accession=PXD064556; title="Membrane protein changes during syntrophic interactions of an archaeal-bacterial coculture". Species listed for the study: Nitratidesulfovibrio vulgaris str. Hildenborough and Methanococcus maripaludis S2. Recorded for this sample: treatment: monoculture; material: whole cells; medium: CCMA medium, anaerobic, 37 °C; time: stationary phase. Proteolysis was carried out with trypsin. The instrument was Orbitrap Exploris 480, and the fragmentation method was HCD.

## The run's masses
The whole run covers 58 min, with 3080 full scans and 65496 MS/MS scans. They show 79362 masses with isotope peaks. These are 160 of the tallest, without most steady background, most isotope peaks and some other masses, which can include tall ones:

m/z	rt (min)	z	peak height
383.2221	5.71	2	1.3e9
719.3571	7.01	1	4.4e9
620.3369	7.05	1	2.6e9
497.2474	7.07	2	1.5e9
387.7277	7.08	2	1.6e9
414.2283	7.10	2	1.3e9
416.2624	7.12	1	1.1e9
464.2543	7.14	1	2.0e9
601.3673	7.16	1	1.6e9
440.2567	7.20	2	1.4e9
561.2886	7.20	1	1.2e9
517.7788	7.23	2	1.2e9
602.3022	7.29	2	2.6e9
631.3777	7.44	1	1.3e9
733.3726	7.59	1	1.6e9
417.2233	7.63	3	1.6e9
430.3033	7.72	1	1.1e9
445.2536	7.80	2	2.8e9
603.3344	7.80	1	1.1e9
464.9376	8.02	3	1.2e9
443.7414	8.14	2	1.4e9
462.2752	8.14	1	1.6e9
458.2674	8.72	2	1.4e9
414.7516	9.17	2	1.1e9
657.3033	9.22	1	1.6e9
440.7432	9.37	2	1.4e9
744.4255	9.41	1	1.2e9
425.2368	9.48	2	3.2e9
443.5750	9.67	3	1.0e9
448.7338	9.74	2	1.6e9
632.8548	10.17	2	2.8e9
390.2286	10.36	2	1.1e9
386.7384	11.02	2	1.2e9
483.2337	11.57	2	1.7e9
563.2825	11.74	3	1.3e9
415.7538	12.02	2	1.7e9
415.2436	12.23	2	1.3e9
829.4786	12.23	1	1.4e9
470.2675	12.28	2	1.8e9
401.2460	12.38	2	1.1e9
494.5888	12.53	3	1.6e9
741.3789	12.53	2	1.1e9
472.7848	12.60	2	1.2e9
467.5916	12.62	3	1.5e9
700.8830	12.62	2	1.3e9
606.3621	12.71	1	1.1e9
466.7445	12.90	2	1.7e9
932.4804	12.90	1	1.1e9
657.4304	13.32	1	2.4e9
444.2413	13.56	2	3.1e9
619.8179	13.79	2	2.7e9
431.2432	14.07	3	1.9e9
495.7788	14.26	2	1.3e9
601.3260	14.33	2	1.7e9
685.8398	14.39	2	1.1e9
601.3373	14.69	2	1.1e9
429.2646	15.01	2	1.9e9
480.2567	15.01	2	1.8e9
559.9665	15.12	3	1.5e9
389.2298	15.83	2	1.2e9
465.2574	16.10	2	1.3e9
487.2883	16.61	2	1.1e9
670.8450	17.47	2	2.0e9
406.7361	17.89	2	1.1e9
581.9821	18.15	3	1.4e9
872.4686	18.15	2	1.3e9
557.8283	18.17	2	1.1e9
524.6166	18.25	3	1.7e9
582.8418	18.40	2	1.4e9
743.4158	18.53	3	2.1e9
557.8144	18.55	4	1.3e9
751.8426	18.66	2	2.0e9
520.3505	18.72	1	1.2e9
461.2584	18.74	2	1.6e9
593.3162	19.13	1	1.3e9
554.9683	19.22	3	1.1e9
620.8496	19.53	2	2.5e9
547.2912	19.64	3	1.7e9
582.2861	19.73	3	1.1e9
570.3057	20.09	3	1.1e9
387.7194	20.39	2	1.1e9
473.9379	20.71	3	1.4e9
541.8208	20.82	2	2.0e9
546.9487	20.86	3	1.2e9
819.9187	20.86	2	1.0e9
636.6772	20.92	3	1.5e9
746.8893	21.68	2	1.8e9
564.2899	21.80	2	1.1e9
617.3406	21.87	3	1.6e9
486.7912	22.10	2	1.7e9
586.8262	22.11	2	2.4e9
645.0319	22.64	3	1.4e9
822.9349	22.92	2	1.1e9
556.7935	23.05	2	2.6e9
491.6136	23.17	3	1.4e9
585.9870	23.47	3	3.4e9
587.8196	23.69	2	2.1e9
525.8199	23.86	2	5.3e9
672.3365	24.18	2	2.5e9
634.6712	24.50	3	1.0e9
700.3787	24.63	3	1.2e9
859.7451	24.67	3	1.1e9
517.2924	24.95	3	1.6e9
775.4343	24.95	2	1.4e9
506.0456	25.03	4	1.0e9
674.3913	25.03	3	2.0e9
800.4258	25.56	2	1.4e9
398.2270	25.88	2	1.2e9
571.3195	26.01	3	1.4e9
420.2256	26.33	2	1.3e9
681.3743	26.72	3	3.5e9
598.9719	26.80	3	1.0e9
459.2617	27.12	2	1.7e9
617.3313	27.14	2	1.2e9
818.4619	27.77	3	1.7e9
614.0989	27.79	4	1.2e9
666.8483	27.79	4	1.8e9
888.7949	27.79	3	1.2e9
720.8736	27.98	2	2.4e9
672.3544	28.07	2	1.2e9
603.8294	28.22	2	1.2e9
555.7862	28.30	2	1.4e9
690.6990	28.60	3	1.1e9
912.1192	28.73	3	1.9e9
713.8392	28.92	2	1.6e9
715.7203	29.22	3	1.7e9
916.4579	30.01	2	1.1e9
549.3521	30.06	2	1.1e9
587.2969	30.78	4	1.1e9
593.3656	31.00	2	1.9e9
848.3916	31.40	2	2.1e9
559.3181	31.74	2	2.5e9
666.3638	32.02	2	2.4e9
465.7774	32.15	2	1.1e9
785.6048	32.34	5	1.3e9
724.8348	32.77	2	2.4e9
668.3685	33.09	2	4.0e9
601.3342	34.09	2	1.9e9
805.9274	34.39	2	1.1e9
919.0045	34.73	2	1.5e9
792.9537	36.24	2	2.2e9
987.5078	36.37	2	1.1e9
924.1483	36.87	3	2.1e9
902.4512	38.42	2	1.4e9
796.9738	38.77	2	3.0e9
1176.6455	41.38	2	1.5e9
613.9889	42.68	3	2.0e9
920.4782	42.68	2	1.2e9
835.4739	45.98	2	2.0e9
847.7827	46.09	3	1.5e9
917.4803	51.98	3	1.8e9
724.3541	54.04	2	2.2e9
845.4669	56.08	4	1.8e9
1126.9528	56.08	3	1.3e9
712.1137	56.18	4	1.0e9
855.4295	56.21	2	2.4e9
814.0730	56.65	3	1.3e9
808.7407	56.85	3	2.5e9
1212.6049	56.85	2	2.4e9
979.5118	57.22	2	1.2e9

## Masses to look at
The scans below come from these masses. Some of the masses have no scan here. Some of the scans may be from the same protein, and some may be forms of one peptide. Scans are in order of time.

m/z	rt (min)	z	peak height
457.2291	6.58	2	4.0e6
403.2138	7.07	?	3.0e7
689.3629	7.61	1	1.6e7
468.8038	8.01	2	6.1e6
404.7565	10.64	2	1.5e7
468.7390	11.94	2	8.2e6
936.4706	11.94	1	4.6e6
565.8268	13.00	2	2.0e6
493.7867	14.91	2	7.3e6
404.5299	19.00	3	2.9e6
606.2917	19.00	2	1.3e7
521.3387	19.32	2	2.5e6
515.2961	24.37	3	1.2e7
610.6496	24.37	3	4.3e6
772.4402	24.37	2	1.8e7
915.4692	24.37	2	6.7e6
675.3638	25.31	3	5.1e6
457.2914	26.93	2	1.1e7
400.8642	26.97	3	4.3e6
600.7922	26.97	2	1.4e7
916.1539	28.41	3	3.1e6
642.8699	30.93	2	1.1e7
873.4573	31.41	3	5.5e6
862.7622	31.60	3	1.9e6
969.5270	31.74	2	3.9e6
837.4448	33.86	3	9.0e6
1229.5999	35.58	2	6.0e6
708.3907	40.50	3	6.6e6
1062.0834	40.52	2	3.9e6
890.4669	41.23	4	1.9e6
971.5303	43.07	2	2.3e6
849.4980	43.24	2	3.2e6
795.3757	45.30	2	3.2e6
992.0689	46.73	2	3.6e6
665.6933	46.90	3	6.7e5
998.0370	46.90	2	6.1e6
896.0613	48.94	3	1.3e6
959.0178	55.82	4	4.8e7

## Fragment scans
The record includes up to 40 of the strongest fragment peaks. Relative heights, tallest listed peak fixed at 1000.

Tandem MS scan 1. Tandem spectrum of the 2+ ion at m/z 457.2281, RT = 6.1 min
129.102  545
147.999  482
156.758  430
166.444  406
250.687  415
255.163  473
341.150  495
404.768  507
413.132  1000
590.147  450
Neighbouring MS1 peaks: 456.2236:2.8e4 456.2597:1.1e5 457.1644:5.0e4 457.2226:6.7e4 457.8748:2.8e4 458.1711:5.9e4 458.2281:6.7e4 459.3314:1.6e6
Ion assignments: 129.102 = y_1-H2O
Leading candidate: KYQEM[Oxidation]AK
ID confidence: 35%
From: Uncharacterized protein (MMJJ_07010, A0A2L1C9S8), if the peptide is right

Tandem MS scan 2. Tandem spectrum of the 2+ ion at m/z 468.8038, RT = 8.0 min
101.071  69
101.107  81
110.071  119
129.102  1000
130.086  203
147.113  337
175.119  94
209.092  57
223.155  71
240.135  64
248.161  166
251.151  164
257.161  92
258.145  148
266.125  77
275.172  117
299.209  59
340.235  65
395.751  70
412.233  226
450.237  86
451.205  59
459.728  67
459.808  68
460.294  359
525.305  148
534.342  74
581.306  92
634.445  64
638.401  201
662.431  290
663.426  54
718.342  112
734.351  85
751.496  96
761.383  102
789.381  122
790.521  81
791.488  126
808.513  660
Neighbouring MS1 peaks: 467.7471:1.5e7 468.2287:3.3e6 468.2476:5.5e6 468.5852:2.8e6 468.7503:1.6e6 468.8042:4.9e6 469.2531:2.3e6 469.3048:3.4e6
Ion assignments: 101.071 = imm(Q), 101.107 = a_1, 110.071 = imm(H), 129.102 = y_1-H2O, 130.086 = y_1-NH3, 147.113 = y_1, 223.155 = LH-CO internal, 251.151 = LH internal, 257.161 = y_2-H2O, 258.145 = y_2-NH3, 266.125 = HQ internal, 275.172 = y_2, 299.209 = b_3, 395.751 = b_7²⁺, 412.233 = y_3, 460.294 = precursor-NH3²⁺, 634.445 = a_6, 638.401 = y_5, 662.431 = b_6, 751.496 = y_6, 791.488 = y_7-NH3, 808.513 = y_7
Leading candidate: KGILLHQK
ID confidence: 99%
From: Methyltransferase domain-containing protein (MMP1085, Q6LYA6)

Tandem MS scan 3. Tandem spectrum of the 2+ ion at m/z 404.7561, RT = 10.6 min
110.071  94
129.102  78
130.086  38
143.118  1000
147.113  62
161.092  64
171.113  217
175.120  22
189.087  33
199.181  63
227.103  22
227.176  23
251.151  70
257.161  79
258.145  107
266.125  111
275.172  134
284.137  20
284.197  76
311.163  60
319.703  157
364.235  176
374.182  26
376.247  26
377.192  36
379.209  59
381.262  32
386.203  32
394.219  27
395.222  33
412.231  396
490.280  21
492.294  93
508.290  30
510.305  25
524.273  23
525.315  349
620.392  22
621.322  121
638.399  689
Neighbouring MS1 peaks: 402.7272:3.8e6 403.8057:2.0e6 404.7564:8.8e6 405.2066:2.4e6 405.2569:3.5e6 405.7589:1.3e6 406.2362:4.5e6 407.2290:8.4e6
Compared with scan 2, the neutral mass is about 128.10 Da lighter. Shared peaks include that scan's y_1, y_2, y_3 and y_5. Moved by the same mass: scan 2's b_3 to 171.113 (b_2 here).
Ion assignments: 110.071 = imm(H), 129.102 = y_1-H2O, 130.086 = y_1-NH3, 143.118 = a_2, 147.113 = y_1, 171.113 = b_2, 199.181 = IL-CO internal, 227.176 = IL internal, 251.151 = LH internal, 257.161 = y_2-H2O, 258.145 = y_2-NH3, 266.125 = HQ internal, 275.172 = y_2, 284.197 = b_3, 319.703 = y_5²⁺, 364.235 = LLH internal, 376.247 = y_6²⁺, 379.209 = LHQ internal, 394.219 = y_3-H2O, 412.231 = y_3, 492.294 = LLHQ internal, 508.290 = y_4-NH3, 525.315 = y_4, 638.399 = y_5
Leading candidate: GILLHQK
ID confidence: 99%
From: Methyltransferase domain-containing protein (MMP1085, Q6LYA6)

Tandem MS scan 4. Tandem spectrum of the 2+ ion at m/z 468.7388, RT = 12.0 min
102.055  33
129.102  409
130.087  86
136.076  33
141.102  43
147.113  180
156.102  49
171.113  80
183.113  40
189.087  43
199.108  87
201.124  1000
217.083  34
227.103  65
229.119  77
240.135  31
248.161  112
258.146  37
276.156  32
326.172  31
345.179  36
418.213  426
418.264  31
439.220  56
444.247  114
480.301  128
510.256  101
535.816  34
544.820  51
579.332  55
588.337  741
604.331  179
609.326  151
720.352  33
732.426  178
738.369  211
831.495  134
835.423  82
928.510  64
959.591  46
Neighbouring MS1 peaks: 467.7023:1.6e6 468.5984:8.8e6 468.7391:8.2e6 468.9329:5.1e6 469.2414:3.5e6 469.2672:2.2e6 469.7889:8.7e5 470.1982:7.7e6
Ion assignments: 102.055 = imm(E), 129.102 = y_1-H2O, 130.087 = y_1-NH3, 136.076 = imm(Y), 147.113 = y_1, 171.113 = a_2, 199.108 = b_2, 258.146 = y_2-H2O, 276.156 = y_2, 326.172 = PEV internal, 418.213 = y_7²⁺, 439.220 = y_3, 510.256 = y_4, 609.326 = y_5, 720.352 = y_6-H2O, 738.369 = y_6, 835.423 = y_7
Leading candidate: TPEVAYEK
ID confidence: 99%
From: Geranylgeranylglyceryl phosphate synthase (MMP0007, Q6M1A9) (or a close relative)
Probably co-isolated: DISEKVKGEGITK (3+, m/z 468.60): 229.119 = b_2, 248.161 = y_2, 418.264 = y_4, 604.331 = y_6, 732.426 = y_7, 831.495 = y_8, 959.591 = y_9

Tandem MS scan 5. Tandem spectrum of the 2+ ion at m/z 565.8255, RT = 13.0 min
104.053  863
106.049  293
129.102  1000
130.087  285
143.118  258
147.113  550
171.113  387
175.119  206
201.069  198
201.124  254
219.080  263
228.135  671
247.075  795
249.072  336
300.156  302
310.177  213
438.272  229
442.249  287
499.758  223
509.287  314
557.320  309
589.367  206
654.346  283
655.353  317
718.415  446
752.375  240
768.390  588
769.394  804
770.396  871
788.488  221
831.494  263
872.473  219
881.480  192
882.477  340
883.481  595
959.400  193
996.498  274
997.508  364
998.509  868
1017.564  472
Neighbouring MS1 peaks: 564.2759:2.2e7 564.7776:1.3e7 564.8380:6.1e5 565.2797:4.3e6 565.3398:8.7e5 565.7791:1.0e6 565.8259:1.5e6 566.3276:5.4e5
Ion assignments: 129.102 = y_1-H2O, 130.087 = y_1-NH3, 143.118 = a_2, 147.113 = y_1, 171.113 = b_2, 300.156 = b_3, 509.287 = y_9²⁺, 557.320 = precursor-NH3²⁺, 589.367 = y_5, 718.415 = y_6, 831.494 = y_7, 1017.564 = y_9
Leading candidate: IGEIESKLNK
ID confidence: 50%
Other possibilities: LGEIESKLNK, 50%
From: Geranylgeranylglyceryl phosphate synthase (MMP0007, Q6M1A9)
Probably co-isolated: MDINTDKYK (2+, m/z 564.28): 247.075 = b_2, 310.177 = y_2, 438.272 = y_3, 654.346 = y_5, 768.390 = y_6, 881.480 = y_7, 996.498 = y_8

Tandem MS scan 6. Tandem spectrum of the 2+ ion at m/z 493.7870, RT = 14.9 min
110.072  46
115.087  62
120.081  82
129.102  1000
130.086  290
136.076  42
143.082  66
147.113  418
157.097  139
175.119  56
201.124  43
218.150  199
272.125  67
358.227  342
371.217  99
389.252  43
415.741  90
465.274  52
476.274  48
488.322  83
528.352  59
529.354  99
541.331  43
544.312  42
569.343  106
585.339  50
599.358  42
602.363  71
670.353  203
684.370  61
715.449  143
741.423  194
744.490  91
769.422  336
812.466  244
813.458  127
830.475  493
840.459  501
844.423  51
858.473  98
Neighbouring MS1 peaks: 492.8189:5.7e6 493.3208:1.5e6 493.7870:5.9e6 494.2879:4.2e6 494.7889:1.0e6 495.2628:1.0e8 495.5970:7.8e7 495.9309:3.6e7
Ion assignments: 129.102 = a_2, 130.086 = y_1-NH3, 147.113 = y_1, 157.097 = b_2, 201.124 = y_2-NH3, 218.150 = y_2, 272.125 = b_3, 358.227 = y_6²⁺, 415.741 = y_7²⁺, 465.274 = y_8²⁺, 585.339 = y_5-NH3, 602.363 = y_5, 670.353 = b_6, 715.449 = y_6, 741.423 = a_7, 769.422 = b_7, 812.466 = y_7-H2O, 830.475 = y_7, 840.459 = b_8
Leading candidate: GVDLREVAK
ID confidence: 99%
From: Proteasome-activating nucleotidase (pan, Q6LWR0)

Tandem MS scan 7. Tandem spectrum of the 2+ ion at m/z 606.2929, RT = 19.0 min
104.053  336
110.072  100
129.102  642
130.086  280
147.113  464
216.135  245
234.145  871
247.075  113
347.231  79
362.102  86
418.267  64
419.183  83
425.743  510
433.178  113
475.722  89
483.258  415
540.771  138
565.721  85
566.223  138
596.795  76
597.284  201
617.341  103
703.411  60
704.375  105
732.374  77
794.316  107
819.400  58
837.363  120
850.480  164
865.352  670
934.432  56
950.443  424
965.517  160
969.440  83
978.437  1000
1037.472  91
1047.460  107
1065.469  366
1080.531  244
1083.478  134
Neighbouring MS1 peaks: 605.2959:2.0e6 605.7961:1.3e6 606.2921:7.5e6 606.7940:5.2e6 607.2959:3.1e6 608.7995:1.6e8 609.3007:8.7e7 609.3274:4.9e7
Ion assignments: 104.053 = imm(M), 129.102 = y_1-H2O, 130.086 = y_1-NH3, 147.113 = y_1, 216.135 = y_2-H2O, 234.145 = y_2, 247.075 = b_2, 347.231 = y_3, 362.102 = b_3, 418.267 = y_4, 425.743 = y_7²⁺, 433.178 = b_7²⁺, 483.258 = y_8²⁺, 540.771 = y_9²⁺, 597.284 = precursor-H2O²⁺, 703.411 = y_6, 794.316 = b_6, 837.363 = a_7, 850.480 = y_7, 865.352 = b_7, 950.443 = a_8, 978.437 = b_8, 1037.472 = a_9, 1047.460 = b_9-H2O, 1065.469 = b_9, 1080.531 = y_9
Leading candidate: MDDFREAISK
ID confidence: 99%
From: Proteasome-activating nucleotidase (pan, Q6LWR0)

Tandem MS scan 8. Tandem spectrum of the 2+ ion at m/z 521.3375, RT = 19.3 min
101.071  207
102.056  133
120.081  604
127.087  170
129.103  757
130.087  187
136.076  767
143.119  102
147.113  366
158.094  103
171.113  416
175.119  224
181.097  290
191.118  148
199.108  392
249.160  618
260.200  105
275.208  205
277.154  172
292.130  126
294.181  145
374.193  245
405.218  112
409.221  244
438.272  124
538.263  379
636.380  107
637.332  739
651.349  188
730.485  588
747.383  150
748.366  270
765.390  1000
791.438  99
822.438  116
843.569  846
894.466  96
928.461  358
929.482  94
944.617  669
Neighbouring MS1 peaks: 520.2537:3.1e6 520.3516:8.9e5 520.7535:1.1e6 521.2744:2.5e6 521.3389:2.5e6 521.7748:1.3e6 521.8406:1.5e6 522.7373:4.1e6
Ion assignments: 129.103 = y_1-H2O, 130.087 = y_1-NH3, 147.113 = y_1, 171.113 = a_2, 181.097 = b_2-H2O, 199.108 = b_2, 275.208 = y_2, 294.181 = b_3-H2O, 730.485 = y_7, 843.569 = y_8, 944.617 = y_9
Leading candidate: PTLGALTIKK
ID confidence: 99%
From: Geranylgeranylglyceryl phosphate synthase (MMP0007, Q6M1A9) (or a close relative)

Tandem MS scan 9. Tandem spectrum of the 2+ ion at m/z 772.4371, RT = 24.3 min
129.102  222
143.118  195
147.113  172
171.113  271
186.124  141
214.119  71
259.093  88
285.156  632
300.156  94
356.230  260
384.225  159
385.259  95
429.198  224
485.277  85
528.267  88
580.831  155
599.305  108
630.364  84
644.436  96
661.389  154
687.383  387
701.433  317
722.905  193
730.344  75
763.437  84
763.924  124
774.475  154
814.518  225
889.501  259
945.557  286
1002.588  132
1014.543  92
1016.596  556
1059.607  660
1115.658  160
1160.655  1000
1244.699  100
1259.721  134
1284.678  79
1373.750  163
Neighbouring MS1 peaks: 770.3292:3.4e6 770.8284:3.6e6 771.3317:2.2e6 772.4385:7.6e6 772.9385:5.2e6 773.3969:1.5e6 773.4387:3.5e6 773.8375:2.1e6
Ion assignments: 129.102 = y_1-H2O, 143.118 = a_2, 147.113 = y_1, 171.113 = b_2, 186.124 = NV-CO internal, 214.119 = NV internal, 285.156 = b_3, 356.230 = a_4, 384.225 = b_4, 485.277 = b_5, 580.831 = y_11²⁺, 630.364 = y_12²⁺, 661.389 = y_6, 687.383 = y_13²⁺, 722.905 = y_14²⁺, 763.437 = precursor-H2O²⁺, 763.924 = precursor-NH3²⁺, 774.475 = y_7, 889.501 = y_8, 1002.588 = y_9, 1059.607 = y_10, 1160.655 = y_11, 1259.721 = y_12, 1284.678 = b_13
Leading candidate: VANVTGLDISKDAIK
ID confidence: 99%
From: Methyltransferase domain-containing protein (MMP1085, Q6LYA6)
Probably co-isolated: AVEEVAMISTKPLR (2+, m/z 772.43): 300.156 = b_3, 385.259 = y_3, 429.198 = b_4, 528.267 = b_5, 599.305 = b_6, 701.433 = y_6, 730.344 = b_7, 814.518 = y_7, 945.557 = y_8, 1016.596 = y_9, 1115.658 = y_10, 1244.699 = y_11, 1373.750 = y_12

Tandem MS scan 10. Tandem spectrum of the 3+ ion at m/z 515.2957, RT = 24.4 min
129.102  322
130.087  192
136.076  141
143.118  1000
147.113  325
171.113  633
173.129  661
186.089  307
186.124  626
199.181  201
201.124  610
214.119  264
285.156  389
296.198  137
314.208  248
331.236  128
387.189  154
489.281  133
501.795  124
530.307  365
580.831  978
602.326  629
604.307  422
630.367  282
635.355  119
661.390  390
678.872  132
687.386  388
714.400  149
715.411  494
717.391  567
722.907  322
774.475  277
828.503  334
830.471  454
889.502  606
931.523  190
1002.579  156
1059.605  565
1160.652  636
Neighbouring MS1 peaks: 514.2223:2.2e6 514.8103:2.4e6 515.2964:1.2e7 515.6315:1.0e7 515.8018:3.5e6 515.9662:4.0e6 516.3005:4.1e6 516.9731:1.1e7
Same neutral mass as scan 9, in a different charge state and at about the same time. Shared peaks include that scan's y_8, y_9, y_10, y_11, y_11²⁺, y_12²⁺, y_13²⁺ and y_14²⁺.
Ion assignments: 129.102 = y_1-H2O, 130.087 = y_1-NH3, 143.118 = a_2, 147.113 = y_1, 171.113 = b_2, 186.089 = AN internal, 186.124 = NV-CO internal, 214.119 = NV internal, 285.156 = b_3, 314.208 = y_3-NH3, 331.236 = y_3, 387.189 = TGLD internal, 501.795 = y_9²⁺, 530.307 = y_10²⁺, 580.831 = y_11²⁺, 630.367 = y_12²⁺, 661.390 = y_6, 678.872 = y_13-NH3²⁺, 687.386 = y_13²⁺, 714.400 = y_14-NH3²⁺, 722.907 = y_14²⁺, 774.475 = y_7, 889.502 = y_8, 1002.579 = y_9, 1059.605 = y_10, 1160.652 = y_11
Leading candidate: VANVTGLDISKDAIK
ID confidence: 99%
From: Methyltransferase domain-containing protein (MMP1085, Q6LYA6)
Probably co-isolated: VTILDVNTR (2+, m/z 515.80): 201.124 = b_2, 489.281 = y_4, 604.307 = y_5, 717.391 = y_6, 830.471 = y_7, 931.523 = y_8

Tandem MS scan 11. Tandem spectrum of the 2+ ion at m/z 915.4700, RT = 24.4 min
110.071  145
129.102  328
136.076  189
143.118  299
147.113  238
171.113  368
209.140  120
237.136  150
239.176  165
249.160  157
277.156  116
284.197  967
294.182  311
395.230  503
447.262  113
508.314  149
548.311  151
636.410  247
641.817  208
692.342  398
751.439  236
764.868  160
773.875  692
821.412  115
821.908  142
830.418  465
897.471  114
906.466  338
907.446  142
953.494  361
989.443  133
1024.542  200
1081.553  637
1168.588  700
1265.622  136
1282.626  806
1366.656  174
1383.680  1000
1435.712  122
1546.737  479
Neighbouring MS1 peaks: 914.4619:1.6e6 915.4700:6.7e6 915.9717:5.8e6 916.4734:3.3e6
Ion assignments: 129.102 = y_1-H2O, 136.076 = imm(Y), 143.118 = a_2, 147.113 = y_1, 171.113 = b_2, 277.156 = y_2-NH3, 284.197 = b_3, 294.182 = y_2, 395.230 = y_3, 447.262 = b_4, 508.314 = y_4, 548.311 = b_5, 636.410 = y_5, 641.817 = y_12²⁺, 692.342 = y_13²⁺, 751.439 = y_6, 764.868 = y_14-H2O²⁺, 773.875 = y_14²⁺, 821.412 = y_15-H2O²⁺, 821.908 = y_15-NH3²⁺, 830.418 = y_15²⁺, 906.466 = precursor-H2O²⁺, 953.494 = y_8, 1024.542 = y_9, 1081.553 = y_10, 1168.588 = y_11, 1282.626 = y_12, 1366.656 = y_13-NH3, 1383.680 = y_13, 1435.712 = b_14, 1546.737 = y_14
Leading candidate: GIIYTNSGASDDKITFK
ID confidence: 99%
From: Methyltransferase domain-containing protein (MMP1085, Q6LYA6)

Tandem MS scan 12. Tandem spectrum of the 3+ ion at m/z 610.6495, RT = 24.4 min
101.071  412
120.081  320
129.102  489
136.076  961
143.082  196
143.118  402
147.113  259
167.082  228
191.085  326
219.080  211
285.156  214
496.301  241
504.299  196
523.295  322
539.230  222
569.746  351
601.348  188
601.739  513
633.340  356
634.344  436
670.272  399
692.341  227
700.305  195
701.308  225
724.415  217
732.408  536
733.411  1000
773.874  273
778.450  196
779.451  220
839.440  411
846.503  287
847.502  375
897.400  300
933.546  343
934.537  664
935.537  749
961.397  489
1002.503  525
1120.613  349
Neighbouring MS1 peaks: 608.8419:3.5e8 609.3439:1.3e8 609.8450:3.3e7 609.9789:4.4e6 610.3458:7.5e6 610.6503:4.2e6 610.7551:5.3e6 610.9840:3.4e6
The same neutral mass as scan 11, at another charge and at about the same time. Recurring here: scan 11's y_1, y_13²⁺ and y_14²⁺.
Ion assignments: 120.081 = imm(F), 129.102 = y_1-H2O, 136.076 = imm(Y), 143.118 = a_2, 147.113 = y_1, 692.341 = y_13²⁺, 733.411 = y_6-H2O, 773.874 = y_14²⁺
Leading candidate: GIIYTNSGASDDKITFK
ID confidence: 60%
From: Methyltransferase domain-containing protein (MMP1085, Q6LYA6), if the peptide is right

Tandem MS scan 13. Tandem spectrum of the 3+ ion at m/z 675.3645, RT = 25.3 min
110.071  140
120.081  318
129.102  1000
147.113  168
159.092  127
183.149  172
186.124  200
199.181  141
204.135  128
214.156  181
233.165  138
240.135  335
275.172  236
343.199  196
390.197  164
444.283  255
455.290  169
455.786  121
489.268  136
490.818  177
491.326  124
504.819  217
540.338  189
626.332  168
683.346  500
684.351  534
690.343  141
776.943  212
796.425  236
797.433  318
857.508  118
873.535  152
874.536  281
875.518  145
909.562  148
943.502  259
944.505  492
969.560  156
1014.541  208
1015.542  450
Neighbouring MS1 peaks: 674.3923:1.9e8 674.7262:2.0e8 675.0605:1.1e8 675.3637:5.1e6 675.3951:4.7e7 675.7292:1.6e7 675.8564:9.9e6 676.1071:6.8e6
Ion assignments: no ion series assigned
Leading candidate: no reliable match

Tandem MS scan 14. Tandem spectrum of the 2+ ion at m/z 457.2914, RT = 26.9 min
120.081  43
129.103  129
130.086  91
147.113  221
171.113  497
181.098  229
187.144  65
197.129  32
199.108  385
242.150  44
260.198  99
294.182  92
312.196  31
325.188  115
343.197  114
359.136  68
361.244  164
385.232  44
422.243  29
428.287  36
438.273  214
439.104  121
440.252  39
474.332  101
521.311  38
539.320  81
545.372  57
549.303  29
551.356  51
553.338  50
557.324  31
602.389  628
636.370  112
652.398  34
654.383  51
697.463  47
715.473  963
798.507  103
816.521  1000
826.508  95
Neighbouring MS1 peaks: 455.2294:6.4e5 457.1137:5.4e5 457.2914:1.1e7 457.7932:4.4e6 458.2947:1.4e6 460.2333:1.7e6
Relative to scan 8, this peptide measures about 128.09 Da lighter. Recurring here: scan 8's b_2 and y_1. Shifted by that mass: scan 8's y_7 to 602.389 (y_6 here), y_8 to 715.473 (y_7 here), y_9 to 816.521 (y_8 here).
Ion assignments: 129.103 = y_1-H2O, 130.086 = y_1-NH3, 147.113 = y_1, 171.113 = a_2, 181.098 = b_2-H2O, 199.108 = b_2, 242.150 = LGA internal, 260.198 = y_2, 294.182 = b_3-H2O, 312.196 = b_3, 343.197 = TLGA internal, 361.244 = y_3, 422.243 = b_5-H2O, 440.252 = b_5, 474.332 = y_4, 545.372 = y_5, 553.338 = b_6, 602.389 = y_6, 636.370 = b_7-H2O, 654.383 = b_7, 697.463 = y_7-H2O, 715.473 = y_7, 798.507 = y_8-H2O, 816.521 = y_8
Leading candidate: PTLGALTIK
ID confidence: 99%
From: Geranylgeranylglyceryl phosphate synthase (MMP0007, Q6M1A9) (or a close relative)

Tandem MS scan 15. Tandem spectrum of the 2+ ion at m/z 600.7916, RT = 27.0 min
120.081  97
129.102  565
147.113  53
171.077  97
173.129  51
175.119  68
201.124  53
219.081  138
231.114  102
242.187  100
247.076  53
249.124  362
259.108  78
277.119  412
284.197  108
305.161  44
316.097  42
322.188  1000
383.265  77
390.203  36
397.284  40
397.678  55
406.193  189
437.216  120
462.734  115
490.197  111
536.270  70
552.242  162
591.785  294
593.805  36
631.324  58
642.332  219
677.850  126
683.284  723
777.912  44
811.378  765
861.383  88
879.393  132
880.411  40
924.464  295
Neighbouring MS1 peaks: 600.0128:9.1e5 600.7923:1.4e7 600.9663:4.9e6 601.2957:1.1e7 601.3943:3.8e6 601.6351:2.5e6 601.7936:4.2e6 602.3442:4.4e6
Ion assignments: 120.081 = imm(F), 175.119 = y_1, 219.081 = MD-CO internal, 242.187 = IK internal, 247.076 = MD internal, 249.124 = a_2, 259.108 = b_2-H2O, 277.119 = b_2, 305.161 = y_2-NH3, 322.188 = y_2, 390.203 = b_3, 397.678 = y_6-NH3²⁺, 406.193 = y_6²⁺, 437.216 = y_3, 462.734 = y_7²⁺, 490.197 = KMDD internal, 536.270 = y_8²⁺, 552.242 = y_4, 591.785 = precursor-H2O²⁺, 631.324 = b_5-H2O, 683.284 = y_5, 811.378 = y_6, 861.383 = b_7-H2O, 879.393 = b_7, 924.464 = y_7
Leading candidate: EFIKMDDFR
ID confidence: 99%
From: Proteasome-activating nucleotidase (pan, Q6LWR0)

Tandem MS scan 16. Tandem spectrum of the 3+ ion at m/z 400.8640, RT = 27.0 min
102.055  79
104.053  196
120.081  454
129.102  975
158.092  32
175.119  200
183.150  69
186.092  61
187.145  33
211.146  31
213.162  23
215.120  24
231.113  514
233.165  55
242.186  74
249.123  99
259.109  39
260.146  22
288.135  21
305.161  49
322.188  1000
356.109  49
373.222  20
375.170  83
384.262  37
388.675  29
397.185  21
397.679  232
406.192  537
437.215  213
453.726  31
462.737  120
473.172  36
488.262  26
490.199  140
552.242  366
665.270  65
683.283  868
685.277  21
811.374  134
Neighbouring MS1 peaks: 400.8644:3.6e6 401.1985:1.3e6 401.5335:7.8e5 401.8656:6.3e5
Same neutral mass as scan 15, in a different charge state and at about the same time. The peaks in common include that scan's y_1, y_2, y_3, y_4, y_5, y_6, y_6²⁺ and y_7²⁺.
Ion assignments: 102.055 = a_1, 104.053 = imm(M), 120.081 = imm(F), 158.092 = y_1-NH3, 175.119 = y_1, 242.186 = IK internal, 249.123 = a_2, 259.109 = b_2-H2O, 305.161 = y_2-NH3, 322.188 = y_2, 375.170 = KMD internal, 397.185 = y_6-H2O²⁺, 397.679 = y_6-NH3²⁺, 406.192 = y_6²⁺, 437.215 = y_3, 453.726 = y_7-H2O²⁺, 462.737 = y_7²⁺, 490.199 = KMDD internal, 552.242 = y_4, 665.270 = y_5-H2O, 683.283 = y_5, 811.374 = y_6
Leading candidate: EFIKMDDFR
ID confidence: 99%
From: Proteasome-activating nucleotidase (pan, Q6LWR0)

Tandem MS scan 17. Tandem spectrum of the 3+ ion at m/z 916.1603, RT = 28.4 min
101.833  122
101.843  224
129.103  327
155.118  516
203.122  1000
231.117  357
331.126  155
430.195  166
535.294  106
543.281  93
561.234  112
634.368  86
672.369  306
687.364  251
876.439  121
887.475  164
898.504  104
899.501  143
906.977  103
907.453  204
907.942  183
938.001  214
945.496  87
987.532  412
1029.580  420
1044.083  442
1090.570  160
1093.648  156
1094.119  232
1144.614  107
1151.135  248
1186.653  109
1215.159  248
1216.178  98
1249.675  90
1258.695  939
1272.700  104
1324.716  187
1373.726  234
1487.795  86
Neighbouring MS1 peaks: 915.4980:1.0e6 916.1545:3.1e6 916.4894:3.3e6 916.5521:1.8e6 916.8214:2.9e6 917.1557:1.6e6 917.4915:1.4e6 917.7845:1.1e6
Ion assignments: 129.103 = y_1-H2O, 203.122 = a_2, 231.117 = b_2, 331.126 = SGAD internal, 535.294 = y_4, 561.234 = b_6, 634.368 = y_5, 887.475 = y_16²⁺, 938.001 = y_17²⁺, 987.532 = y_18²⁺, 1029.580 = y_9, 1044.083 = y_19²⁺, 1144.614 = y_10, 1151.135 = y_21²⁺, 1186.653 = y_22²⁺, 1215.159 = y_23²⁺, 1249.675 = y_24-H2O²⁺, 1258.695 = y_24²⁺, 1272.700 = y_11, 1373.726 = precursor²⁺
Leading candidate: VMSGADVIVTGTLTEKDPQAVVEMKK
ID confidence: 90%
From: Geranylgeranylglyceryl phosphate synthase (MMP0007, Q6M1A9)

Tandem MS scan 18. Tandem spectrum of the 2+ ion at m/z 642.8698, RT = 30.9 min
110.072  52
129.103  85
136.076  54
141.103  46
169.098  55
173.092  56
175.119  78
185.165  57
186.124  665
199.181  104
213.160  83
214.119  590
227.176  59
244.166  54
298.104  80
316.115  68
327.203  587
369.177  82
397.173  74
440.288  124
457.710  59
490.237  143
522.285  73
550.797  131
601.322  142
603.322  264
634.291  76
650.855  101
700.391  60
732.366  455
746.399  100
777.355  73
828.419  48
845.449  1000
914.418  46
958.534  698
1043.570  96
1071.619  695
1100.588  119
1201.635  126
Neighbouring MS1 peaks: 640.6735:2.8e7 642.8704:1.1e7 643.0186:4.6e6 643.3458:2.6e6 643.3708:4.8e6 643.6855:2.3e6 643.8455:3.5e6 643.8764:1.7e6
Ion assignments: 175.119 = y_1, 185.165 = VL-CO internal, 186.124 = a_2, 199.181 = LI-CO internal, 213.160 = VL internal, 214.119 = b_2, 227.176 = LI internal, 327.203 = b_3, 440.288 = b_4, 490.237 = y_4, 603.322 = y_5, 732.366 = y_6, 828.419 = y_7-NH3, 845.449 = y_7, 958.534 = y_8, 1071.619 = y_9
Leading candidate: NVLILEINSNR
ID confidence: 99%
From: Methyltransferase domain-containing protein (MMP1085, Q6LYA6)
Probably co-isolated: EADVLVVTGPVTGAWEKR (3+, m/z 643.02): 316.115 = b_3, 746.399 = y_6, 1043.570 = y_9, 1100.588 = y_10, 1201.635 = y_11

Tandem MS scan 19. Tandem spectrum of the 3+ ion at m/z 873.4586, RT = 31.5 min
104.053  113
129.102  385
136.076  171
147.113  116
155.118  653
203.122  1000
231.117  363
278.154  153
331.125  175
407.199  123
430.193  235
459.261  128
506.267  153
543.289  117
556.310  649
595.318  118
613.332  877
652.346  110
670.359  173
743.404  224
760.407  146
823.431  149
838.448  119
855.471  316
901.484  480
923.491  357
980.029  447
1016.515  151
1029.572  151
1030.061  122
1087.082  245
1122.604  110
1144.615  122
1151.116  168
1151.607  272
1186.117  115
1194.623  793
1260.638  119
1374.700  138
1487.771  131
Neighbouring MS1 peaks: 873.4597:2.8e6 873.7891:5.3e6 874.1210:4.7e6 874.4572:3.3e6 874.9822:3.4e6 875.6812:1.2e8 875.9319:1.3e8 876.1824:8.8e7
Relative to scan 17, the neutral mass is about 128.11 Da lighter. The peaks in common include scan 17's b_2. Moved by the same mass: that scan's y_4 to 407.199 (y_3 here), y_5 to 506.267 (y_4 here), y_9 to 901.484 (y_8 here), y_10 to 1016.515 (y_9 here), y_11 to 1144.615 (y_10 here).
Ion assignments: 104.053 = imm(M), 129.102 = y_1-H2O, 147.113 = y_1, 203.122 = a_2, 231.117 = b_2, 278.154 = y_2, 331.125 = SGAD internal, 407.199 = y_3, 506.267 = y_4, 823.431 = y_15²⁺, 901.484 = y_8, 923.491 = y_17²⁺, 980.029 = y_18²⁺, 1016.515 = y_9, 1029.572 = y_19²⁺, 1087.082 = y_20²⁺, 1122.604 = y_21²⁺, 1144.615 = y_10, 1151.116 = y_22²⁺, 1186.117 = y_23-NH3²⁺, 1194.623 = y_23²⁺, 1374.700 = y_12, 1487.771 = y_13
Leading candidate: VMSGADVIVTGTLTEKDPQAVVEMK
ID confidence: 99%
From: Geranylgeranylglyceryl phosphate synthase (MMP0007, Q6M1A9)

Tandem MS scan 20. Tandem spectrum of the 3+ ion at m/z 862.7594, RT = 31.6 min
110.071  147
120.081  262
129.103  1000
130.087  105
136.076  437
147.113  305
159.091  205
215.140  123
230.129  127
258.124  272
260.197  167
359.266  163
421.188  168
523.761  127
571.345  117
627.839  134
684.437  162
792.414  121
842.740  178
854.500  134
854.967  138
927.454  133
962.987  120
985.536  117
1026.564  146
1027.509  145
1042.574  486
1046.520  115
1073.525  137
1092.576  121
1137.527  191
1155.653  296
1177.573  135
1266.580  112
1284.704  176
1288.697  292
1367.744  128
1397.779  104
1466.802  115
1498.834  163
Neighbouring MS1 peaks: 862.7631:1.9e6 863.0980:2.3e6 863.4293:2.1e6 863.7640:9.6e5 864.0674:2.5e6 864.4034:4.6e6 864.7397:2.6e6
Ion assignments: 129.103 = y_1-H2O, 130.087 = y_1-NH3, 136.076 = imm(Y), 147.113 = y_1, 159.091 = imm(W), 230.129 = a_2, 258.124 = b_2, 421.188 = b_3, 1092.576 = y_10, 1288.697 = y_12
Leading candidate: WAYLEAGSGAEYPVSNEMVGISKK
ID confidence: 60%
From: Geranylgeranylglyceryl phosphate synthase (MMP0007, Q6M1A9), if the peptide is right

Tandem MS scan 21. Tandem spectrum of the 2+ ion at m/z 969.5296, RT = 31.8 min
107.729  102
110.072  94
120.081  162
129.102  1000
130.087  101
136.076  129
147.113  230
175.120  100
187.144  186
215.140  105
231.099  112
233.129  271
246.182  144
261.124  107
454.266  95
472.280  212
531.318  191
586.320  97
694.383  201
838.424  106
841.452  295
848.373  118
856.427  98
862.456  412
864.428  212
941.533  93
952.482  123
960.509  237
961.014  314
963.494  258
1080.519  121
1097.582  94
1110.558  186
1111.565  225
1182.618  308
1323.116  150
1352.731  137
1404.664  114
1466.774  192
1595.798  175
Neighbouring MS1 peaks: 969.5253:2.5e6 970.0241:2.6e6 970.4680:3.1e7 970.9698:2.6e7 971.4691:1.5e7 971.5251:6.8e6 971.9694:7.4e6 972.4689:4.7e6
Ion assignments: 120.081 = imm(F), 129.102 = y_1-H2O, 130.087 = y_1-NH3, 136.076 = imm(Y), 147.113 = y_1, 187.144 = a_2, 215.140 = b_2, 246.182 = y_2, 454.266 = b_4-H2O, 472.280 = b_4, 531.318 = y_5, 586.320 = b_5, 694.383 = y_6, 838.424 = b_15-NH3²⁺, 841.452 = y_7, 862.456 = y_15²⁺, 960.509 = precursor-H2O²⁺, 961.014 = precursor-NH3²⁺, 1097.582 = b_10, 1182.618 = y_10, 1352.731 = y_12, 1466.774 = y_13, 1595.798 = y_14
Leading candidate: TLKENGINNIFYGDIVK
ID confidence: 99%
From: Methyltransferase domain-containing protein (MMP1085, Q6LYA6)

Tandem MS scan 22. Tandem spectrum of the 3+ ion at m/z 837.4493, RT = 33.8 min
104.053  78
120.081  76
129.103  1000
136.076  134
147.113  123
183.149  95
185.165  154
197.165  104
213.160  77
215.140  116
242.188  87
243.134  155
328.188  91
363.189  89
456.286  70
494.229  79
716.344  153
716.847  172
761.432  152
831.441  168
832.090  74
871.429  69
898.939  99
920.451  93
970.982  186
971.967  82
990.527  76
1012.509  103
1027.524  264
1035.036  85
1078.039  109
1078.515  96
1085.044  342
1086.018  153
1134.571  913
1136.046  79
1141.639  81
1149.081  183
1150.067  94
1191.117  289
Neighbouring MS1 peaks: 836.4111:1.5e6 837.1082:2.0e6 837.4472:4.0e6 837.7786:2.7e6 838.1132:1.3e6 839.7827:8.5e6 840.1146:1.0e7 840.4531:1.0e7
Ion assignments: no ion series assigned
Leading candidate: unassigned

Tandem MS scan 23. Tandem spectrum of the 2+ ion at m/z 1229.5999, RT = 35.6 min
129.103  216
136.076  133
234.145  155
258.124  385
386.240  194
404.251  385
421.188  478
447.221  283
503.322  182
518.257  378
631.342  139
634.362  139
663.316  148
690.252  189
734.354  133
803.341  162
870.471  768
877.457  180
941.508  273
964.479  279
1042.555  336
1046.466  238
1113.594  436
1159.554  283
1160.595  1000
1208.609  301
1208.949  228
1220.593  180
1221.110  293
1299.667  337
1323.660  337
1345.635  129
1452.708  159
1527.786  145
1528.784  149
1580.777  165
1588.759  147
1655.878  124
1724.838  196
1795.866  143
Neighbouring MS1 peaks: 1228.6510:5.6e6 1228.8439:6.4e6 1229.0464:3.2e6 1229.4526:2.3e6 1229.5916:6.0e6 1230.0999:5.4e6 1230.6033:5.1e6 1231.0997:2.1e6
Ion assignments: 129.103 = y_1-H2O, 136.076 = imm(Y), 234.145 = y_2, 258.124 = b_2, 386.240 = y_4-H2O, 404.251 = y_4, 421.188 = b_3, 503.322 = y_5, 634.362 = y_6, 663.316 = b_5, 734.354 = b_6, 877.457 = y_8, 964.479 = y_9, 1160.595 = y_11, 1220.593 = precursor-H2O²⁺, 1323.660 = y_12, 1452.708 = y_13, 1580.777 = y_15, 1724.838 = y_17, 1795.866 = y_18
Leading candidate: WAYLEAGSGAEYPVSNEMVGISK
ID confidence: 90%
From: Geranylgeranylglyceryl phosphate synthase (MMP0007, Q6M1A9)

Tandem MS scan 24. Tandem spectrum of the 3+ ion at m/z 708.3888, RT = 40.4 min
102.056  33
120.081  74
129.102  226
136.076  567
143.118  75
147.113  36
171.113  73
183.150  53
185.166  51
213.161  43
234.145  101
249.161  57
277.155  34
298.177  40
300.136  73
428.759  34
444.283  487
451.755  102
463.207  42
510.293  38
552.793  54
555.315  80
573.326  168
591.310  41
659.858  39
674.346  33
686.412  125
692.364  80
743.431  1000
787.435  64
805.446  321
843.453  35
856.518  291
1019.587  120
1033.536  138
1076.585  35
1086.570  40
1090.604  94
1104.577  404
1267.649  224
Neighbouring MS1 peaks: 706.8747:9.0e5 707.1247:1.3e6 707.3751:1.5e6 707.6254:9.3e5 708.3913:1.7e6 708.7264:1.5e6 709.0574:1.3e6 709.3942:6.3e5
Ion assignments: 102.056 = imm(E), 129.102 = y_1-H2O, 136.076 = imm(Y), 143.118 = GL-CO internal, 147.113 = y_1, 171.113 = GL internal, 234.145 = y_2, 249.161 = YL-CO internal, 277.155 = YL internal, 298.177 = PIS internal, 300.136 = PMA internal, 428.759 = y_8²⁺, 444.283 = y_4, 451.755 = b_8²⁺, 510.293 = y_9²⁺, 552.793 = b_10²⁺, 555.315 = y_5-H2O, 573.326 = y_5, 591.310 = b_5, 659.858 = y_12²⁺, 674.346 = b_6-H2O, 686.412 = y_6, 692.364 = b_6, 743.431 = y_7, 787.435 = b_7-H2O, 805.446 = b_7, 856.518 = y_8, 1019.587 = y_9, 1033.536 = b_9, 1076.585 = a_10, 1086.570 = b_10-H2O, 1090.604 = y_10, 1104.577 = b_10, 1267.649 = b_11
Leading candidate: KYGLETLPMAYLGIEPISK
ID confidence: 99%
From: Geranylgeranylglyceryl phosphate synthase (MMP0007, Q6M1A9) (or a close relative)

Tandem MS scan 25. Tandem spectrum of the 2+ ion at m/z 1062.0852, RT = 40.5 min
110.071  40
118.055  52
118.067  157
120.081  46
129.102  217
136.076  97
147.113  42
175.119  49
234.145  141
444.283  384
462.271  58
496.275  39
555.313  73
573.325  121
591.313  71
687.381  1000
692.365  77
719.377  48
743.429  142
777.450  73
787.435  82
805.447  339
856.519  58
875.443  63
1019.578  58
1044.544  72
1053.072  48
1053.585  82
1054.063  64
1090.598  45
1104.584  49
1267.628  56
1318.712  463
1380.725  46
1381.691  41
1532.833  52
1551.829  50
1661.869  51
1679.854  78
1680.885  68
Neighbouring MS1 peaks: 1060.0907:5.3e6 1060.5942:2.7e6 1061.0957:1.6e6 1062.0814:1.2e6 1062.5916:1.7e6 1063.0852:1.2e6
Same neutral mass as scan 24, in a different charge state and at about the same time. The peaks in common include scan 24's b_11, y_1, y_2, y_4, y_5, y_7, y_8 and y_9.
Ion assignments: 129.102 = y_1-H2O, 136.076 = imm(Y), 147.113 = y_1, 234.145 = y_2, 444.283 = y_4, 462.271 = b_4, 555.313 = y_5-H2O, 573.325 = y_5, 591.313 = b_5, 692.365 = b_6, 719.377 = b_13²⁺, 743.429 = y_7, 777.450 = a_7, 787.435 = b_7-H2O, 805.447 = b_7, 856.519 = y_8, 1019.578 = y_9, 1053.072 = precursor-H2O²⁺, 1104.584 = b_10, 1267.628 = b_11, 1318.712 = y_12, 1380.725 = b_12, 1532.833 = y_14, 1661.869 = y_15, 1679.854 = b_15
Leading candidate: KYGLETLPMAYLGIEPISK
ID confidence: 99%
From: Geranylgeranylglyceryl phosphate synthase (MMP0007, Q6M1A9) (or a close relative)

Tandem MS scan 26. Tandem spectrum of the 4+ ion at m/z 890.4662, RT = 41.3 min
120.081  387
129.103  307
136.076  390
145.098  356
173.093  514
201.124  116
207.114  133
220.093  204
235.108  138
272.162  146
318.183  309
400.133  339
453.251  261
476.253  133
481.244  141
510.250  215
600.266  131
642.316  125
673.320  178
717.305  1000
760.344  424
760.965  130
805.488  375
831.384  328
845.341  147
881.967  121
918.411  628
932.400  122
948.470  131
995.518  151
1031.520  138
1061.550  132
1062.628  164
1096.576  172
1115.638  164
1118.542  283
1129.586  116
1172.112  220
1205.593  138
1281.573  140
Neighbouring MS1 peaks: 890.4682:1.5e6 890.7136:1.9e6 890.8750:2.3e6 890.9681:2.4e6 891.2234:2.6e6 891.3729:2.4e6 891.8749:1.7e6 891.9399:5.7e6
Ion assignments: 120.081 = imm(F), 136.076 = imm(Y), 145.098 = a_2, 173.093 = b_2, 201.124 = SL internal, 272.162 = b_3, 476.253 = b_5, 510.250 = y_4, 673.320 = y_5, 760.344 = y_6, 831.384 = y_7, 918.411 = y_8, 995.518 = y_18²⁺, 1096.576 = y_30³⁺, 1118.542 = y_10, 1129.586 = y_31³⁺, 1172.112 = y_21²⁺, 1281.573 = y_11
Leading candidate: TAVGFVGEVNEIPQKKPEIAGLYSLSASYFGMR
ID confidence: 75%
Other possibilities: TAVGFVGEVNEIPQKKPEIAGIYSLSASYFGMR, 10%
From: Geranylgeranylglyceryl phosphate synthase (MMP0007, Q6M1A9) (or a close relative)

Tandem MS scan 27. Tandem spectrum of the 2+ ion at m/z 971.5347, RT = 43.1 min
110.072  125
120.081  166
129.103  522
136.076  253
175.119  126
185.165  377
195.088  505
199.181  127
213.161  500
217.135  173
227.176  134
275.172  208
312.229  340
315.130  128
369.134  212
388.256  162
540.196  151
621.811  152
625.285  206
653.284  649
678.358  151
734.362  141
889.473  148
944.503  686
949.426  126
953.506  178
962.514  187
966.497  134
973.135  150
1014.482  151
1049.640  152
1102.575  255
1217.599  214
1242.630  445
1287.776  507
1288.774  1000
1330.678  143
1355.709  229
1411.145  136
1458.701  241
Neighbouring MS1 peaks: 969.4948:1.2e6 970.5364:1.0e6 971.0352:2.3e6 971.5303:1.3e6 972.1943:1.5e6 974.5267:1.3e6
Ion assignments: 129.103 = y_1-H2O, 275.172 = y_2, 388.256 = y_3, 889.473 = b_18-H2O²⁺, 962.514 = precursor-H2O²⁺
Leading candidate: AIGGDASKLNEAVQSLLQK
ID confidence: 60%
From: Glutamine synthetase, type III (glnN, Q72CM5, Nitratidesulfovibrio vulgaris), if the peptide is right

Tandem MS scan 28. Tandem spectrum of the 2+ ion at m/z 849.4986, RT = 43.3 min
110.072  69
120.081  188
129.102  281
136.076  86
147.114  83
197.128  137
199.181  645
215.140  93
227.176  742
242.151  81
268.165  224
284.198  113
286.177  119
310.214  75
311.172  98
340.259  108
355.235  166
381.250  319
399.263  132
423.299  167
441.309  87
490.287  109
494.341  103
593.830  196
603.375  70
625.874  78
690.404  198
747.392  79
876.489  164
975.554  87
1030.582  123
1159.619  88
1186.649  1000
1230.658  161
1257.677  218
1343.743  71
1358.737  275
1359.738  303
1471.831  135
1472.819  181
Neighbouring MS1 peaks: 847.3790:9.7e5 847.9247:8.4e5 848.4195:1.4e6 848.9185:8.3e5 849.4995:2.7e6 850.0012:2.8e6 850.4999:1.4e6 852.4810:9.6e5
Ion assignments: 129.102 = y_1-H2O, 147.114 = y_1, 197.128 = IT-H2O internal, 199.181 = a_2, 215.140 = IT internal, 227.176 = b_2, 268.165 = ITA-H2O internal, 286.177 = ITA internal, 311.172 = PNV internal, 340.259 = b_3, 399.263 = IITA internal, 423.299 = b_4-H2O, 441.309 = b_4, 490.287 = y_4, 494.341 = b_5-H2O, 593.830 = y_10²⁺, 603.375 = y_5, 690.404 = y_6, 876.489 = y_7, 975.554 = y_8, 1186.649 = y_10, 1257.677 = y_11, 1358.737 = y_12, 1359.738 = y_12+i, 1471.831 = y_13
Leading candidate: IIITAPNVWSITELK
ID confidence: 99%
From: Methyltransferase domain-containing protein (MMP1085, Q6LYA6)
Probably co-isolated: IGLAIAEGLIESGVEVK (2+, m/z 849.49): 284.198 = b_3, 355.235 = b_4, 747.392 = y_7, 1030.582 = y_10, 1159.619 = y_11, 1230.658 = y_12, 1343.743 = y_13

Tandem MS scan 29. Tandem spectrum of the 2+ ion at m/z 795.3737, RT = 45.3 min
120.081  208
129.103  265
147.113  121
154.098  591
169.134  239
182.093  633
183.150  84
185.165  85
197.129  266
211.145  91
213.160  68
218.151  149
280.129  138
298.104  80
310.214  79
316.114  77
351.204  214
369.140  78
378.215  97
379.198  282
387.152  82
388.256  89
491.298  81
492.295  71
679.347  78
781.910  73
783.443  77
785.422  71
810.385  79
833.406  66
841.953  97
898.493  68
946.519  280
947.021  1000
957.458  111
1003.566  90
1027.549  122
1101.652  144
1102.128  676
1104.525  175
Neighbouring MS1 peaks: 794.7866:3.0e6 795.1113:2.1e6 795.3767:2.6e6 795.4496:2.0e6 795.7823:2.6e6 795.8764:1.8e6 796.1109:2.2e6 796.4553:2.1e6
Ion assignments: 120.081 = imm(F), 129.103 = y_1-H2O, 147.113 = y_1, 298.104 = b_3-H2O, 316.114 = b_3, 369.140 = b_4-H2O, 387.152 = b_4, 679.347 = y_6, 810.385 = y_7, 957.458 = y_8, 1104.525 = y_9
Leading candidate: EADAVFFMSLMNSK
ID confidence: 90%
From: Geranylgeranylglyceryl phosphate synthase (MMP0007, Q6M1A9)

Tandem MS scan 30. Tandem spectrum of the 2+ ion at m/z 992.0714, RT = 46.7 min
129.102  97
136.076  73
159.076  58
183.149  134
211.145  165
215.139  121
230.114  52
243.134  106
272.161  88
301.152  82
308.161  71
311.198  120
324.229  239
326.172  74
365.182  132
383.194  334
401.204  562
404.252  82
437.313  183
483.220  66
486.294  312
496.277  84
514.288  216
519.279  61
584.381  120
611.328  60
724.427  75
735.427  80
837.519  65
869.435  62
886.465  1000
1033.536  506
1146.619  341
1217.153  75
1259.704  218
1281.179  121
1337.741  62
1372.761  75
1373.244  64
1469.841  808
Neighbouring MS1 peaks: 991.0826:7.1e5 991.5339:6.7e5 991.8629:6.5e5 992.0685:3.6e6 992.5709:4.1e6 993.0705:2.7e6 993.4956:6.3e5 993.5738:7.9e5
Ion assignments: 129.102 = y_1-H2O, 159.076 = TG internal, 183.149 = LP-CO internal, 211.145 = LP internal, 215.139 = a_2, 243.134 = b_2, 272.161 = ITG internal, 324.229 = LPI internal, 326.172 = b_3-H2O, 383.194 = b_4-H2O, 401.204 = b_4, 404.252 = y_4, 437.313 = LPII internal, 483.220 = PGNVD internal, 486.294 = a_5, 496.277 = b_5-H2O, 514.288 = b_5, 519.279 = y_5, 584.381 = PIILF internal, 724.427 = b_7, 735.427 = y_14²⁺, 869.435 = y_9-NH3, 886.465 = y_9, 1033.536 = y_10, 1146.619 = y_11, 1259.704 = y_12, 1469.841 = y_14
Leading candidate: EITGLPIILFPGNVDGVTK
ID confidence: 99%
From: Geranylgeranylglyceryl phosphate synthase (MMP0007, Q6M1A9)

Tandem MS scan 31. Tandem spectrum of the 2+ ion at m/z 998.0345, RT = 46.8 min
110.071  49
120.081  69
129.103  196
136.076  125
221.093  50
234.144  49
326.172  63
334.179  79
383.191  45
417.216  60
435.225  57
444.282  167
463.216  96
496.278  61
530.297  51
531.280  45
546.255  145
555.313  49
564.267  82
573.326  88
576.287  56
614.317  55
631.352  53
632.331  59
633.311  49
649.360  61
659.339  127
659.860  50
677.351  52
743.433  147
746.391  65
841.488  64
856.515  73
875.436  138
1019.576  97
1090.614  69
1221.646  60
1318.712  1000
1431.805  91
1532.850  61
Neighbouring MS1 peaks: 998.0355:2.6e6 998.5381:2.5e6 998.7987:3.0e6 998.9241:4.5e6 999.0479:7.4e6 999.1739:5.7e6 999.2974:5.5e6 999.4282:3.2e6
Relative to scan 24, the neutral mass is about 128.09 Da lighter. Shared peaks include that scan's y_2, y_4, y_5, y_7, y_8, y_9, y_10 and y_12²⁺. Moved by the same mass: scan 24's b_5 to 463.216 (b_4 here), b_6 to 564.267 (b_5 here), b_7 to 677.351 (b_6 here).
Ion assignments: 129.103 = y_1-H2O, 136.076 = imm(Y), 221.093 = b_2, 234.144 = y_2, 334.179 = b_3, 435.225 = a_4, 444.282 = y_4, 463.216 = b_4, 546.255 = b_5-H2O, 555.313 = y_5-H2O, 564.267 = b_5, 573.326 = y_5, 576.287 = PMAYL internal, 633.311 = PMAYLG internal, 649.360 = a_6, 659.339 = b_6-H2O, 659.860 = y_12²⁺, 677.351 = b_6, 743.433 = y_7, 856.515 = y_8, 1019.576 = y_9, 1090.614 = y_10, 1221.646 = y_11, 1318.712 = y_12, 1431.805 = y_13, 1532.850 = y_14
Leading candidate: YGLETLPMAYLGIEPISK
ID confidence: 99%
From: Geranylgeranylglyceryl phosphate synthase (MMP0007, Q6M1A9) (or a close relative)

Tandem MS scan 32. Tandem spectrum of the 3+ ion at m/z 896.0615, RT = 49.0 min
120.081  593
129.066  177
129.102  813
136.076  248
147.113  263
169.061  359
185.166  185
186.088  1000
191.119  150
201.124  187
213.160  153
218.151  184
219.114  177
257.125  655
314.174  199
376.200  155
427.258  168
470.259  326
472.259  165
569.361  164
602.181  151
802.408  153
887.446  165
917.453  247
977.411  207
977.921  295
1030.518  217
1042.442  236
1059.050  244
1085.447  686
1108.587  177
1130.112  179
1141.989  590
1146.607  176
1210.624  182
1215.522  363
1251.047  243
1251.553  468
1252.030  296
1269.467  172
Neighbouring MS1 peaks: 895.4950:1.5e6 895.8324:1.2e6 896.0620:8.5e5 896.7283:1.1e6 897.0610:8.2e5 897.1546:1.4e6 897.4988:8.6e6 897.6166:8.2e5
Ion assignments: no ion series assigned
Leading candidate: not identified

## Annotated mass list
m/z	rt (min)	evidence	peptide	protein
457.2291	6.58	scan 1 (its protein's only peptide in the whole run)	KYQEM[Oxidation]AK (only a guess)	Uncharacterized protein (A0A2L1C9S8), if the peptide is right (rests on one peptide)
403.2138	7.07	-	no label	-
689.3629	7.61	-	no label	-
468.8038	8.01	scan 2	KGILLHQK	Methyltransferase domain-containing protein (Q6LYA6)
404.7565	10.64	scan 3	GILLHQK	Methyltransferase domain-containing protein (Q6LYA6)
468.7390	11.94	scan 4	TPEVAYEK	MMP0007 (or a close relative)
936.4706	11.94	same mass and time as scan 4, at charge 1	TPEVAYEK	MMP0007 (or a close relative)
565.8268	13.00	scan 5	IGEIESKLNK (I or L uncertain)	MMP0007
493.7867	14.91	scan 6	GVDLREVAK	pan
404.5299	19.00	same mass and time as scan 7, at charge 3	MDDFREAISK	pan
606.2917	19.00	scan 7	MDDFREAISK	pan
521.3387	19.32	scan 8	PTLGALTIKK	MMP0007 (or a close relative)
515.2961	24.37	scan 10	VANVTGLDISKDAIK	Methyltransferase domain-containing protein (Q6LYA6)
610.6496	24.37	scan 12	GIIYTNSGASDDKITFK (uncertain)	Methyltransferase domain-containing protein (Q6LYA6), if the peptide is right
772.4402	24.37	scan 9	VANVTGLDISKDAIK	Methyltransferase domain-containing protein (Q6LYA6)
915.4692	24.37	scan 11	GIIYTNSGASDDKITFK	Methyltransferase domain-containing protein (Q6LYA6)
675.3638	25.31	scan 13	no label	-
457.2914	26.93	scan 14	PTLGALTIK	MMP0007 (or a close relative)
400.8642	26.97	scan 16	EFIKMDDFR	pan
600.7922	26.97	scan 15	EFIKMDDFR	pan
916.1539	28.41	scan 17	VMSGADVIVTGTLTEKDPQAVVEMKK	MMP0007
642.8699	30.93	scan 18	NVLILEINSNR	Methyltransferase domain-containing protein (Q6LYA6)
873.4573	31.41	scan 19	VMSGADVIVTGTLTEKDPQAVVEMK	MMP0007
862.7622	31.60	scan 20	WAYLEAGSGAEYPVSNEMVGISKK (uncertain)	MMP0007, if the peptide is right
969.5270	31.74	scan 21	TLKENGINNIFYGDIVK	Methyltransferase domain-containing protein (Q6LYA6)
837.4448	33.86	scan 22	no label	-
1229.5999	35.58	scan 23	WAYLEAGSGAEYPVSNEMVGISK	MMP0007
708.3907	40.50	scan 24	KYGLETLPMAYLGIEPISK	MMP0007 (or a close relative)
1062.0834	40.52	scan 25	KYGLETLPMAYLGIEPISK	MMP0007 (or a close relative)
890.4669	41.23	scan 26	TAVGFVGEVNEIPQKKPEIAGLYSLSASYFGMR (I or L uncertain)	MMP0007 (or a close relative)
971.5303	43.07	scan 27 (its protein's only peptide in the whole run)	AIGGDASKLNEAVQSLLQK (uncertain)	glnN, if the peptide is right (rests on one peptide)
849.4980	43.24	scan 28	IIITAPNVWSITELK	Methyltransferase domain-containing protein (Q6LYA6)
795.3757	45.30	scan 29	EADAVFFMSLMNSK	MMP0007
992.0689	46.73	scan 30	EITGLPIILFPGNVDGVTK	MMP0007
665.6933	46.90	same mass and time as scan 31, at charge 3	YGLETLPMAYLGIEPISK	MMP0007 (or a close relative)
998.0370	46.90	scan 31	YGLETLPMAYLGIEPISK	MMP0007 (or a close relative)
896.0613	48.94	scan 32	no label	-
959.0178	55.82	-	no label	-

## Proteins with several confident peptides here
- Scans 2, 3, 9, 10, 11, 18, 21 and 28: 7 peptides of Methyltransferase domain-containing protein (MMP1085, Q6LYA6). These scans cover residues 47-54, 58-89, 133-147, 182-198 and 214-224 of its 224 residues. Scan 12 may belong here too.
- Scans 4, 5, 8, 14, 17, 19, 23, 24, 25, 26, 29, 30 and 31: 12 peptides of Geranylgeranylglyceryl phosphate synthase (MMP0007, Q6M1A9). These scans cover residues 5-14, 68-100, 109-192 and 207-240 of its 256 residues. 6 of the peptides could also come from a close relative. Scan 20 may belong here too.
- Scans 6, 7, 15 and 16: 3 peptides of Proteasome-activating nucleotidase (pan, Q6LWR0). These scans cover residues 339-347 and 374-387 of its 407 residues.